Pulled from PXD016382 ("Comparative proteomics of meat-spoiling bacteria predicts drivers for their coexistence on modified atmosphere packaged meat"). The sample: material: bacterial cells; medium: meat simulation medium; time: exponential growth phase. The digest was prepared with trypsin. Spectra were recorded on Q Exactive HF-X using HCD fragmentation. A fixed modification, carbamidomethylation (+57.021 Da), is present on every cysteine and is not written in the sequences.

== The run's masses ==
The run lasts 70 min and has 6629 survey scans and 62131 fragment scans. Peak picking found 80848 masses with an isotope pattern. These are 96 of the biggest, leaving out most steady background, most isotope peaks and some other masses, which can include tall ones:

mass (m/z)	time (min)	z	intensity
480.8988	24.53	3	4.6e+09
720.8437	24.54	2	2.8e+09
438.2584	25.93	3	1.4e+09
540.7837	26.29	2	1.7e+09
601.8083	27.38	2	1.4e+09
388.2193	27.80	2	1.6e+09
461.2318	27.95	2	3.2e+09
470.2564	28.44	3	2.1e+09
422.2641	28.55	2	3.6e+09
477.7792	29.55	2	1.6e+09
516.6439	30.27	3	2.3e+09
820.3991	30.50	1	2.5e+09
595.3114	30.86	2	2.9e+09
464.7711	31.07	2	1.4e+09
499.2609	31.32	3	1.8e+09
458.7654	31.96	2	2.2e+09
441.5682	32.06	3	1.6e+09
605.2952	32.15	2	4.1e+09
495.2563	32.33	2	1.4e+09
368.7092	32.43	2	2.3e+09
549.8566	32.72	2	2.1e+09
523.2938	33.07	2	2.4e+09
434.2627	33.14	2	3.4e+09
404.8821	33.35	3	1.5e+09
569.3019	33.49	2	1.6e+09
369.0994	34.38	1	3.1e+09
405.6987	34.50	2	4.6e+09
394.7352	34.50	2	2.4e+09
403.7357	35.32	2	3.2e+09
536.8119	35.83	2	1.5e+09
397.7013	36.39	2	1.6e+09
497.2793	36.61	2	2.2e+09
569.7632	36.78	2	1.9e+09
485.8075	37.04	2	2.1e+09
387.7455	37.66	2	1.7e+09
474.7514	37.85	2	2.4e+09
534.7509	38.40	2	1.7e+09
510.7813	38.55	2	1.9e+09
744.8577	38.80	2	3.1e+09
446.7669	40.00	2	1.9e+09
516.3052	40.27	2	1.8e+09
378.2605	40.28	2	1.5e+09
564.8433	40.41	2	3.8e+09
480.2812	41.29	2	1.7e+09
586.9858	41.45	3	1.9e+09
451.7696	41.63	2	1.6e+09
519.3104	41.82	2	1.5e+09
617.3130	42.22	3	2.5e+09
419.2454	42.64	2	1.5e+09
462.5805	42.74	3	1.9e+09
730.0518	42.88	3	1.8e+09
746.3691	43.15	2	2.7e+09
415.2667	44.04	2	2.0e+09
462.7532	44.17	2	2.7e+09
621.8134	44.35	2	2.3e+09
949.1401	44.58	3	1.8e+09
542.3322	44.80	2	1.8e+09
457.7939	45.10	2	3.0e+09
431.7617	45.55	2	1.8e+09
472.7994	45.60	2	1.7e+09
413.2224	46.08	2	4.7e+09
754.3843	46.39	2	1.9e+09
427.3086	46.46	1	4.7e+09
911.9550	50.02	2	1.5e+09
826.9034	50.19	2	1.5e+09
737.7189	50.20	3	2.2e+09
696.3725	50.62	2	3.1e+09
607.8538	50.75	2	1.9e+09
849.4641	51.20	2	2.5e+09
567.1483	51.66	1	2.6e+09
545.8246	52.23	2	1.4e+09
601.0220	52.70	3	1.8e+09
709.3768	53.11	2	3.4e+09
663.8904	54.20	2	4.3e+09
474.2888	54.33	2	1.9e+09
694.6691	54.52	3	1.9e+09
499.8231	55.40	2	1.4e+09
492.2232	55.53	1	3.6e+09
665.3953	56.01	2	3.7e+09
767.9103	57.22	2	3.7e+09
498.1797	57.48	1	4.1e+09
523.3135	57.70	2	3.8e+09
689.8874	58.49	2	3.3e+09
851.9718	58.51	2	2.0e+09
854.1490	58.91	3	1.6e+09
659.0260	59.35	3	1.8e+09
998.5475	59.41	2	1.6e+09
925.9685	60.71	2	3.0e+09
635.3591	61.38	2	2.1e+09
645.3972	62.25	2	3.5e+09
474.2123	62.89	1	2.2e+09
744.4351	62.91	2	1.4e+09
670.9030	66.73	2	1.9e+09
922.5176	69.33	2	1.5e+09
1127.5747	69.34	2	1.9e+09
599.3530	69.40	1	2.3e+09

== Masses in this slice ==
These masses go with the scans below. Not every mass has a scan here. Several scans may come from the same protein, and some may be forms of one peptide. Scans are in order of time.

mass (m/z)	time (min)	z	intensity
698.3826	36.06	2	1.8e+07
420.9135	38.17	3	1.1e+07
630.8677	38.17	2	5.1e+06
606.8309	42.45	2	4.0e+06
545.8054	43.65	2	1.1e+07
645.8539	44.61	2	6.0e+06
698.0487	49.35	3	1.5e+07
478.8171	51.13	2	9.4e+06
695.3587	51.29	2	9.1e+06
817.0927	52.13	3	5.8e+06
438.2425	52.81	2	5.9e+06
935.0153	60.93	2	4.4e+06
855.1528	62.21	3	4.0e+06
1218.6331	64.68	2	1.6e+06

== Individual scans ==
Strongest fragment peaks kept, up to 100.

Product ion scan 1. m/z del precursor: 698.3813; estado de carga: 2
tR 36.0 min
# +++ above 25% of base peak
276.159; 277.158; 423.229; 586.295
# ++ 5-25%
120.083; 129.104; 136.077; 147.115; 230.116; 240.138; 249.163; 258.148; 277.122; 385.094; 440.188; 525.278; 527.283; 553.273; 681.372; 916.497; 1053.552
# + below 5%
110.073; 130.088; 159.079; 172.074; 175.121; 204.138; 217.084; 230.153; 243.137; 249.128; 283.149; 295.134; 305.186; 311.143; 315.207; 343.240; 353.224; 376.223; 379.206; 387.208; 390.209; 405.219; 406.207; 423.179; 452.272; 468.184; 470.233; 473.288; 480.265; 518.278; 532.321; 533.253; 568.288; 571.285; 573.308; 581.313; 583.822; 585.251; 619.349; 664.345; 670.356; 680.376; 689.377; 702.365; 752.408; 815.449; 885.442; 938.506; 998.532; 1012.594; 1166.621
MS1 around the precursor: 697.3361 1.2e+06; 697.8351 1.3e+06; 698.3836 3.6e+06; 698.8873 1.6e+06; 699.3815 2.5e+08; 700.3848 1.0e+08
Annotation: 129.104 is y1-H2O, 130.088 is y1-NH3, 136.077 is Imm-Y, 147.115 is y1, 204.138 is y2, 230.153 is b2, 305.186 is y3, 343.240 is b3, 376.223 is y4, 532.321 is y6, 689.377 is precursor-H2O++, 752.408 is y8, 938.506 is y10, 1166.621 is y12
Assignment: TKLDSVGYGVATGK, probable, 90%
Protein: Mevalonate kinase (mvk, A0AAW9K5N4)

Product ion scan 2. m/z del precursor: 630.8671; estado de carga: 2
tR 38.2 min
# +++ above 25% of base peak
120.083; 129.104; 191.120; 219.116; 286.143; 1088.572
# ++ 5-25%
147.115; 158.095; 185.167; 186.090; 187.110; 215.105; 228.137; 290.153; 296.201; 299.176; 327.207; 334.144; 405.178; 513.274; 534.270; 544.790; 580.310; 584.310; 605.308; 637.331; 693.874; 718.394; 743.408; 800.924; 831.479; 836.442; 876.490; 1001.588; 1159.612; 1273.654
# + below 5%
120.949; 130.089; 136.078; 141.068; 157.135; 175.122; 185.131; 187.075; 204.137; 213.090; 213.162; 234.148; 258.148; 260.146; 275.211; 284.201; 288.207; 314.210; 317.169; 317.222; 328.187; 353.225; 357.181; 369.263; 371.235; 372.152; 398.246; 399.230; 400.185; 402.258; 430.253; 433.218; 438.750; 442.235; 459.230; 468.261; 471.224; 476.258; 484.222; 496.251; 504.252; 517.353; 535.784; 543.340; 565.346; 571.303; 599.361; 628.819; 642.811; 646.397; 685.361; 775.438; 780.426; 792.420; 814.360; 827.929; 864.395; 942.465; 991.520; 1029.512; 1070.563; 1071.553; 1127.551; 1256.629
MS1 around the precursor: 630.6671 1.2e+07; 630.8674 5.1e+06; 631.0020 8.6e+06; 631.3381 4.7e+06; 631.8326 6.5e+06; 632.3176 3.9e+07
Annotation: 158.095 is y1-NH3, 175.122 is y1, 260.146 is b2, 317.169 is b3, 402.258 is a4, 430.253 is b4, 534.270 is y6, 543.340 is b5, 565.346 is y12++, 605.308 is y7, 718.394 is y8, 831.479 is y9, 1001.588 is y11
Assignment: MKGIILAGGSGTR, probable, 90%
Protein: Glucose-1-phosphate thymidylyltransferase (rfbA, A0A2R7ZXY9)

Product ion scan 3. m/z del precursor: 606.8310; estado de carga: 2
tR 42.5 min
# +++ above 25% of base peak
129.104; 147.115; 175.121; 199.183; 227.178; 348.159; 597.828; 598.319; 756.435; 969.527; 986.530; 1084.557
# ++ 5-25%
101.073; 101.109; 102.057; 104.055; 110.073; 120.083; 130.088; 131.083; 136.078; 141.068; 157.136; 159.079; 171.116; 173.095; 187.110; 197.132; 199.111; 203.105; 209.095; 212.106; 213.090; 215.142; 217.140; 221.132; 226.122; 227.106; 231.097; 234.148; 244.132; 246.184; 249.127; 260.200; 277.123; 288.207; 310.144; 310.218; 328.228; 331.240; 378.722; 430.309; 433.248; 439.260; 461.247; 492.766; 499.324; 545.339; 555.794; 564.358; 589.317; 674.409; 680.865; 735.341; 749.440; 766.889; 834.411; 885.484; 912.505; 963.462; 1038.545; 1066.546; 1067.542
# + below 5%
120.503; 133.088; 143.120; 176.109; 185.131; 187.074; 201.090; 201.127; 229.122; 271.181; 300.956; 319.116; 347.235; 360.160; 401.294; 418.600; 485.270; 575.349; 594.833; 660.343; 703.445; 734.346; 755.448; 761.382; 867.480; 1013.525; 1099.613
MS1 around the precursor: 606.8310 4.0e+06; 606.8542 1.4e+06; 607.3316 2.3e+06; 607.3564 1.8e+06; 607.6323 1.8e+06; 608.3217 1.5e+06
Annotation: 101.073 is Imm-Q, 101.109 is a1, 136.078 is Imm-Y, 175.121 is y1, 226.122 is b2-H2O, 227.106 is b2-NH3, 244.132 is b2, 271.181 is y2-NH3, 288.207 is y2, 401.294 is y3, 485.270 is y8++, 564.358 is y4, 597.828 is precursor-H2O++, 598.319 is precursor-NH3++, 749.440 is y6, 912.505 is y7, 969.527 is y8, 1038.545 is b9, 1084.557 is y9
Assignment: KN[Deamidated]GYGQYLLR, secure, 99%
Protein: Glucose-1-phosphate thymidylyltransferase (rfbA, A0A2R7ZXY9)

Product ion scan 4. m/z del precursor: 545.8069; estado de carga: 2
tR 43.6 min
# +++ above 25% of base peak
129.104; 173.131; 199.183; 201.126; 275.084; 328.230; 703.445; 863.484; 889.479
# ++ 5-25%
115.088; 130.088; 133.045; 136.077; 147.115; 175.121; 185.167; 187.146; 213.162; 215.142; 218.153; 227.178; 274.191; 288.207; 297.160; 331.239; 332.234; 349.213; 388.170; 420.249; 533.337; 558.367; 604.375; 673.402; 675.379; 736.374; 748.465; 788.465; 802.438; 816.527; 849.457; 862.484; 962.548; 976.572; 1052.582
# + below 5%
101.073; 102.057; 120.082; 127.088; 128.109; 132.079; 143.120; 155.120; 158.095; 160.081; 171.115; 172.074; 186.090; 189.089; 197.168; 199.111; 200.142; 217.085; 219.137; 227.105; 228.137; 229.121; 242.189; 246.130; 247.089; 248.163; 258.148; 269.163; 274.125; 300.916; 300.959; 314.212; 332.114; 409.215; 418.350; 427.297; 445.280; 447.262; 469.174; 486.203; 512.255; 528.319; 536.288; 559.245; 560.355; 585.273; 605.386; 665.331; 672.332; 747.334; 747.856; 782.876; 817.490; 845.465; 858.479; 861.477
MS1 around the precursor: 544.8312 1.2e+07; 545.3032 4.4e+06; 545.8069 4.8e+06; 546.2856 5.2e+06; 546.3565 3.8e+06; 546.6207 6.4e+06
Annotation: 129.104 is y1-H2O, 130.088 is y1-NH3, 133.045 is Imm-C(cam), 147.115 is y1, 247.089 is a3, 248.163 is y2, 275.084 is b3, 349.213 is y3, 388.170 is b4, 420.249 is y4, 533.337 is y5, 604.375 is y6, 703.445 is y7, 816.527 is y8
Assignment: GGCLVALATTK, secure, 99%
Protein: Mevalonate kinase (mvk, A0AAW9K5N4)

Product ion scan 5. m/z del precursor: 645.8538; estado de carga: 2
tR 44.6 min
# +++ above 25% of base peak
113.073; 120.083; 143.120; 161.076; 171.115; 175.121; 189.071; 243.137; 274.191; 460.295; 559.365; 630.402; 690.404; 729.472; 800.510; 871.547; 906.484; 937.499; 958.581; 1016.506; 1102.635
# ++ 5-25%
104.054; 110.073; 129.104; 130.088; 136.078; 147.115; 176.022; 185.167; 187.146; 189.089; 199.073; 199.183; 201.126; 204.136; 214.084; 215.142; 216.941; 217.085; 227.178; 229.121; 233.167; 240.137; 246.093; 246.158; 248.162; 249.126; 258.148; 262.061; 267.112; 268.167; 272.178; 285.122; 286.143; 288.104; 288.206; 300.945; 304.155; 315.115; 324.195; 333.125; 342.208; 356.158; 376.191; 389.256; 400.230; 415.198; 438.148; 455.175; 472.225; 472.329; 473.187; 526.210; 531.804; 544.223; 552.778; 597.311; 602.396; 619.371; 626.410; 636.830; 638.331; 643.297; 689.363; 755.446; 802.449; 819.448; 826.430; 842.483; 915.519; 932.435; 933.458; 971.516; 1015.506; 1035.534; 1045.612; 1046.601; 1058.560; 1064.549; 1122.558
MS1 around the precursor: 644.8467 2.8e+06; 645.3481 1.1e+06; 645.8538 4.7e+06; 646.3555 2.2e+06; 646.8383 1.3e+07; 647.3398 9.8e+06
Annotation: 104.054 is Imm-M, 161.076 is a2, 175.121 is y1, 189.071 is b2, 246.093 is b3, 288.206 is y2, 315.115 is b4-H2O, 333.125 is b4, 389.256 is y3, 460.295 is y4, 473.187 is b6-H2O, 544.223 is b7-H2O, 559.365 is y5, 630.402 is y6, 643.297 is b8-H2O, 729.472 is y7, 800.510 is y8, 871.547 is y9, 958.581 is y10, 1045.612 is y11, 1102.635 is y12
Assignment: GMGSSAAVAVATIR, secure, 99%
Protein: Mevalonate kinase (mvk, A0AAW9K5N4)
Likely co-fragmented peptide: GLSESEAM[Oxidation]AIIR, 2+, precursor 646.84. Ions: 171.115 is b2, 258.148 is b3, 472.329 is y4, 619.371 is y5, 690.404 is y6, 819.448 is y7, 906.484 is y8, 1035.534 is y9, 1122.558 is y10

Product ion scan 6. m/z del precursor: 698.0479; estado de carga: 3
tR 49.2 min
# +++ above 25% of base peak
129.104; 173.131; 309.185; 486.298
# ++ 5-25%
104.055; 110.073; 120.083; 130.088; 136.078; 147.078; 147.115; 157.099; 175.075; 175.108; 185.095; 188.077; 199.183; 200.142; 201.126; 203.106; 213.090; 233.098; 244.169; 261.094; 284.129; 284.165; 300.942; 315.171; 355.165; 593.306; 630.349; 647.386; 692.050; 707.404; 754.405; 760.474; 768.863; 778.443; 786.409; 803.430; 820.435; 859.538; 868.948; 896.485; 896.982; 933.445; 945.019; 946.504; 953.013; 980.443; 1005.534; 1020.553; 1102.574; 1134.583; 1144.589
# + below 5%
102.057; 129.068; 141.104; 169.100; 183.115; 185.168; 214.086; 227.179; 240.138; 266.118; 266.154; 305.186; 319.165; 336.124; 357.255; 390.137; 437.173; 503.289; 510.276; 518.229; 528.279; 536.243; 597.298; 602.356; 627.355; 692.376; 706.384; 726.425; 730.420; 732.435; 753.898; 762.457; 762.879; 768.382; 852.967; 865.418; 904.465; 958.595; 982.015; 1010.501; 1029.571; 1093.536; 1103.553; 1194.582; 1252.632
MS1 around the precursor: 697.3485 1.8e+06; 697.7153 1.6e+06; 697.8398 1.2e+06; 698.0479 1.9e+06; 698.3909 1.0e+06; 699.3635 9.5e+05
Annotation: 102.057 is Imm-E, 110.073 is Imm-H, 129.104 is y1-H2O, 130.088 is y1-NH3, 141.104 is b3-H2O++, 147.115 is y1, 183.115 is b2-NH3, 200.142 is b2, 284.165 is b6-NH3++, 319.165 is y3, 726.425 is b8, 754.405 is y14++, 786.409 is y7, 946.504 is y18++, 982.015 is y19++, 1010.501 is y9, 1252.632 is y11
Assignment: KAVADVAALLESHPQEIGDK with an M+1 precursor, favoured, 80%
Protein: Mevalonate kinase (mvk, A0AAW9K5N4), if the peptide is right

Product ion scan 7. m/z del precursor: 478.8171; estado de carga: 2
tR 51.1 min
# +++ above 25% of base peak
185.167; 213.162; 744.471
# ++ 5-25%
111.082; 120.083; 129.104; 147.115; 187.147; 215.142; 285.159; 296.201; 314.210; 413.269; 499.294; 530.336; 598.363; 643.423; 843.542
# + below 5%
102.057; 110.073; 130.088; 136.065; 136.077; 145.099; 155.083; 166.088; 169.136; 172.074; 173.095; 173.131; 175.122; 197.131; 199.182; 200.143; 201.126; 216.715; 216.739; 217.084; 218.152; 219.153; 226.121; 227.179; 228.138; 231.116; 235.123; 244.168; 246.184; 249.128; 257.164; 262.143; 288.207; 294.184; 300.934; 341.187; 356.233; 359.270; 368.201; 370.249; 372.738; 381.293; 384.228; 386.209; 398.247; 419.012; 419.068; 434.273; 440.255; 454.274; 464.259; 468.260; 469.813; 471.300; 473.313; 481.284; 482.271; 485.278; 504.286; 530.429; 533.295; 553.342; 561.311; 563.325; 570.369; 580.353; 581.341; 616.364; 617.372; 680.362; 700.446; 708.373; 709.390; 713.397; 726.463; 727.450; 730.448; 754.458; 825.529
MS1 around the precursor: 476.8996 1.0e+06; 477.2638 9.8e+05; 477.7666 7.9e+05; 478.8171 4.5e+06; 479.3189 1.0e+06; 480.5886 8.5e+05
Annotation: 129.104 is y1-H2O, 130.088 is y1-NH3, 147.115 is y1, 172.074 is GN internal, 173.131 is VT-CO internal, 185.167 is a2, 187.147 is TL-CO internal, 197.131 is TL-H2O internal, 200.143 is NL-CO internal, 201.126 is VT internal, 213.162 is b2, 215.142 is TL internal, 228.138 is NL internal, 246.184 is y2, 285.159 is LGN internal, 296.201 is b3-H2O, 314.210 is b3, 359.270 is y3, 372.738 is y7++, 384.228 is GNLV internal, 386.209 is TLGN internal, 398.247 is LGNL internal, 413.269 is y8-H2O++, 469.813 is precursor-H2O++, 473.313 is y4, 530.336 is y5, 570.369 is a6, 580.353 is b6-H2O, 581.341 is b6-NH3, 598.363 is b6, 643.423 is y6, 726.463 is y7-H2O, 727.450 is y7-NH3, 744.471 is y7, 825.529 is y8-H2O, 843.542 is y8
Assignment: IVTLGNLVK, secure, 99%
Protein: Mevalonate kinase (mvk, A0AAW9K5N4)

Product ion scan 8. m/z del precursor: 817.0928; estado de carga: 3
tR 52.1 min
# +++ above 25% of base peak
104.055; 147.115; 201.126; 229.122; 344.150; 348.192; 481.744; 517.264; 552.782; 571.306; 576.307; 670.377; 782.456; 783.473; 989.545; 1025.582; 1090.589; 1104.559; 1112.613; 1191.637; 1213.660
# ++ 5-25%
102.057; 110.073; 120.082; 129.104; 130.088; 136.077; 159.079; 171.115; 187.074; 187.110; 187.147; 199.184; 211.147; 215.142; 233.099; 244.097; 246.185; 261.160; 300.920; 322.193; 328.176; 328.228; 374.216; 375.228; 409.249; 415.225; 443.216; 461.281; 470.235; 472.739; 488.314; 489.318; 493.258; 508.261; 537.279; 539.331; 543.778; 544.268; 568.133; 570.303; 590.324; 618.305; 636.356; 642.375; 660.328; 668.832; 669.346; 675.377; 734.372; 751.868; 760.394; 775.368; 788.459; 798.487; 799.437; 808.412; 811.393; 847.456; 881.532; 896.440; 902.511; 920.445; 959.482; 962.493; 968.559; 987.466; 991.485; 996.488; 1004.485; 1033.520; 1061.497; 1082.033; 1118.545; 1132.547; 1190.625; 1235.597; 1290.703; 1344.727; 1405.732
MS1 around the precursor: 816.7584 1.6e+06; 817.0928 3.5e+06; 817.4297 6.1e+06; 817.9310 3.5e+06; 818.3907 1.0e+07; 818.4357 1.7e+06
Annotation: 104.055 is Imm-M, 110.073 is Imm-H, 129.104 is y1-H2O, 130.088 is y1-NH3, 136.077 is Imm-Y, 147.115 is y1, 246.185 is y2, 322.193 is b3, 409.249 is y3, 415.225 is b9-H2O++, 472.739 is b10-H2O++, 481.744 is b10++, 493.258 is b5, 508.261 is b11-H2O++, 517.264 is b11++, 537.279 is PLYY internal, 543.778 is b12-H2O++, 544.268 is b12-NH3++, 552.782 is b12++, 618.305 is b13++, 668.832 is b14++, 734.372 is b8, 775.368 is b17-H2O++, 782.456 is y6, 847.456 is b9, 881.532 is y7, 968.559 is y8, 1025.582 is y9, 1033.520 is b11, 1104.559 is b12, 1112.613 is y10, 1213.660 is y11, 1235.597 is b13
Assignment: IAHGNPSGLDAAMTSGSVPLYYVK with an M+1 precursor, secure, 99%
Protein: Mevalonate kinase (mvk, A0AAW9K5N4)

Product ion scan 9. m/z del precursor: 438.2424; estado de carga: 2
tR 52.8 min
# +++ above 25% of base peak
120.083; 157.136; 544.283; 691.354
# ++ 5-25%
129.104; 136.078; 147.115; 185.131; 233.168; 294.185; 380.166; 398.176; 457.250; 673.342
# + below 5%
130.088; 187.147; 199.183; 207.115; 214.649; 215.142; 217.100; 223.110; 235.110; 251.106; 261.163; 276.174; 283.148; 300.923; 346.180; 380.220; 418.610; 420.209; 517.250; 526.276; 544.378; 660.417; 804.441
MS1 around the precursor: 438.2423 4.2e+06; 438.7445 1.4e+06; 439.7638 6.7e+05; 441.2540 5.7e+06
Annotation: 120.083 is Imm-F, 129.104 is y1-H2O, 130.088 is y1-NH3, 136.078 is Imm-Y, 147.115 is y1, 157.136 is a2, 185.131 is b2, 207.115 is FS-CO internal, 217.100 is FS-H2O internal, 223.110 is SY-CO internal, 233.168 is LF-CO internal, 235.110 is FS internal, 251.106 is SY internal, 261.163 is LF internal, 276.174 is y2-H2O, 294.185 is y2, 346.180 is y5++, 380.166 is FSY-H2O internal, 398.176 is FSY internal, 457.250 is y3, 526.276 is y4-H2O, 544.283 is y4, 673.342 is y5-H2O, 691.354 is y5, 804.441 is y6
Assignment: ALFSYFK, secure, 99%
Protein: Mevalonate kinase (mvk, A0AAW9K5N4)

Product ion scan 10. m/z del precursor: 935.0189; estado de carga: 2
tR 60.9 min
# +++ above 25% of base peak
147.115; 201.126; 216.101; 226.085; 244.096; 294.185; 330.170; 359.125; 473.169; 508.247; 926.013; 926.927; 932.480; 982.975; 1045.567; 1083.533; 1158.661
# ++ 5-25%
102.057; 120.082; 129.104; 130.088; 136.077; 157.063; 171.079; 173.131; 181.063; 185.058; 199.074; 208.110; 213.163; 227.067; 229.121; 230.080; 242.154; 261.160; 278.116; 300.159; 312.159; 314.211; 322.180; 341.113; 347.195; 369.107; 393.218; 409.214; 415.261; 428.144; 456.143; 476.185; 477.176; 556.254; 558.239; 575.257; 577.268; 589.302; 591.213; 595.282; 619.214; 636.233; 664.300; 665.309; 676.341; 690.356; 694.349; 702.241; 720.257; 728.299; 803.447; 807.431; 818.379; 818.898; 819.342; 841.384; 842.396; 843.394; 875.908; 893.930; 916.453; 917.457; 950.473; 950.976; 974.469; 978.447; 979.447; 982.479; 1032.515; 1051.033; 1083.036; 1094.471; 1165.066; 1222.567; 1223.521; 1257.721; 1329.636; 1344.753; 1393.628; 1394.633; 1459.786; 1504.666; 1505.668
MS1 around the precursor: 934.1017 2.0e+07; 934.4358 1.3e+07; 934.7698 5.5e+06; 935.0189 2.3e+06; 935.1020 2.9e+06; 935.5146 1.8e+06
Annotation: 102.057 is Imm-E, 129.104 is y1-H2O, 130.088 is y1-NH3, 147.115 is y1, 208.110 is b2-H2O, 300.159 is LAD internal, 322.180 is b3-NH3, 330.170 is y3-NH3, 347.195 is y3, 393.218 is b4-NH3, 508.247 is b5-NH3, 589.302 is y5, 595.282 is b6-NH3, 690.356 is y6, 694.349 is b7-NH3, 807.431 is b8-NH3, 926.013 is precursor-H2O++, 932.480 is y8, 1045.567 is y9, 1158.661 is y10, 1257.721 is y11, 1344.753 is y12, 1459.786 is y13
Assignment: QPLADSVLLELTNQAEK, secure, 99%
Protein: Mevalonate kinase (mvk, A0AAW9K5N4)
Likely co-fragmented peptide: NEDNYTVLTDIQGLEDHLGDM[Oxidation]DFK, 3+, precursor 933.43. Ions: 244.096 is b2, 294.185 is y2, 359.125 is b3, 409.214 is y3, 473.169 is b4, 556.254 is y4, 636.233 is b5, 728.299 is y6, 841.384 is y7, 978.447 is y8

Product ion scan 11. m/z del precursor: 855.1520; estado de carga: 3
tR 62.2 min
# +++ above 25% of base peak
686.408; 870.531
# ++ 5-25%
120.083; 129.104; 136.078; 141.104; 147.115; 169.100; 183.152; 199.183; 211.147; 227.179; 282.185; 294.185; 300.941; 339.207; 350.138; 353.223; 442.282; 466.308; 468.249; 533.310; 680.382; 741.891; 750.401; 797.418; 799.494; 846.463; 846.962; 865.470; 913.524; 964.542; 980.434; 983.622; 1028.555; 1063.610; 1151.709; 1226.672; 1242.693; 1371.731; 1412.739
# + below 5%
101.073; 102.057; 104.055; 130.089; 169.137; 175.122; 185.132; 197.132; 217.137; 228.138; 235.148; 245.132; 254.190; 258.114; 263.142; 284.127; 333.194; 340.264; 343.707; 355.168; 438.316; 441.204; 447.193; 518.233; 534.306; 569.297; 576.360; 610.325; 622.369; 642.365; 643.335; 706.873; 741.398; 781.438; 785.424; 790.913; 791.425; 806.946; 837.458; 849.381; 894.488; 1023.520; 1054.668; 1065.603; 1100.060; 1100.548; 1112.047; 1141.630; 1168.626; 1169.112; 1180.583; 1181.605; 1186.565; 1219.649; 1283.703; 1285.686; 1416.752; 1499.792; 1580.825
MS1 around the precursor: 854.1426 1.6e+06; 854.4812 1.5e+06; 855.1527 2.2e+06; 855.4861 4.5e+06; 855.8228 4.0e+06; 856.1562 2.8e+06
Annotation: 102.057 is Imm-E, 104.055 is Imm-M, 120.083 is Imm-F, 136.078 is Imm-Y, 141.104 is PA-CO internal, 169.100 is PA internal, 175.122 is y1, 183.152 is LP-CO internal, 185.132 is AI internal, 199.183 is a2, 211.147 is LP internal, 217.137 is PF-CO internal, 227.179 is b2, 235.148 is VY-CO internal, 245.132 is PF internal, 263.142 is VY internal, 282.185 is PAI internal, 284.127 is GEP internal, 340.264 is b3, 343.707 is y6++, 350.138 is YGE internal, 353.223 is PAIA internal, 355.168 is GEPA internal, 442.282 is y4, 447.193 is YGEP internal, 466.308 is PAIAL internal, 576.360 is y11++, 686.408 is y6, 706.873 is b13++, 790.913 is b15++, 799.494 is y7, 865.470 is b8, 870.531 is y8, 964.542 is b9, 983.622 is y9, 1063.610 is b10, 1151.709 is y11, 1226.672 is b11, 1283.703 is b12, 1412.739 is b13, 1580.825 is b15
Assignment: IILMGEHAVVYGEPAIALPFPAVR, secure, 99%
Protein: Mevalonate kinase (mvk, A0AAW9K5N4)

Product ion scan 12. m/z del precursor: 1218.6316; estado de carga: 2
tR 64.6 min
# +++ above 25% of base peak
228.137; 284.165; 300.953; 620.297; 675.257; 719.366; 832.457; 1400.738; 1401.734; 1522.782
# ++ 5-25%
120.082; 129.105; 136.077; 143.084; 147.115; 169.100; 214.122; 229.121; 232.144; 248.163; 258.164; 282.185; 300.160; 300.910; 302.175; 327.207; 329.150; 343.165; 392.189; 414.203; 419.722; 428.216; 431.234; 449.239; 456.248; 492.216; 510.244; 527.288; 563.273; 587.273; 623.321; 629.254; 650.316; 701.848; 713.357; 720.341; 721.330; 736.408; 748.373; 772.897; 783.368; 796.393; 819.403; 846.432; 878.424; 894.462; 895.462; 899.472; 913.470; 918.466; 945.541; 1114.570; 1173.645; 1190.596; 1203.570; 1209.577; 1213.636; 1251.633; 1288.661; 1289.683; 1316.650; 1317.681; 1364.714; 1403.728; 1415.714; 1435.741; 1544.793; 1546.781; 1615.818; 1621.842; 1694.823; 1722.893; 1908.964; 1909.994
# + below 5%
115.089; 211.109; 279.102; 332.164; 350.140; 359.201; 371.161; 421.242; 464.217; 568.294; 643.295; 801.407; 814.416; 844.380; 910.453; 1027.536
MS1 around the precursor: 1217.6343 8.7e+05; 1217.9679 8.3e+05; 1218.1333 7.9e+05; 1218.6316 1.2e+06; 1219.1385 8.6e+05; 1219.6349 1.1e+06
Annotation: -
Assignment: unknown

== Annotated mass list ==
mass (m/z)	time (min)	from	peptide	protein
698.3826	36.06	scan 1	TKLDSVGYGVATGK	mvk
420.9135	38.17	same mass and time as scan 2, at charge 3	MKGIILAGGSGTR	rfbA
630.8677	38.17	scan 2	MKGIILAGGSGTR	rfbA
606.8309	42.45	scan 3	KN[Deamidated]GYGQYLLR	rfbA
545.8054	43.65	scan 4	GGCLVALATTK	mvk
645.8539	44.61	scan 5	GMGSSAAVAVATIR	mvk
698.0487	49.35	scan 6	KAVADVAALLESHPQEIGDK with an M+1 precursor (uncertain)	mvk, if the peptide is right
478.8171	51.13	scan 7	IVTLGNLVK	mvk
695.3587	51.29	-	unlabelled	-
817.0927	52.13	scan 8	IAHGNPSGLDAAMTSGSVPLYYVK with an M+1 precursor	mvk
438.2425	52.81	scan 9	ALFSYFK	mvk
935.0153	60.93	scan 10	QPLADSVLLELTNQAEK	mvk
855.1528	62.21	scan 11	IILMGEHAVVYGEPAIALPFPAVR	mvk
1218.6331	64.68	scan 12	unlabelled	-

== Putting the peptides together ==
- Scans 1, 4, 5, 7, 8, 9, 10 and 11: 8 peptides of Mevalonate kinase (mvk, A0AAW9K5N4). These scans cover residues 2-39, 104-165, 213-221 and 279-289 of its 315 residues. Scan 6 may belong here too.
- Scans 2 and 3: 2 peptides of Glucose-1-phosphate thymidylyltransferase (rfbA, A0A2R7ZXY9). These scans cover residues 1-13 and 275-284 of its 290 residues.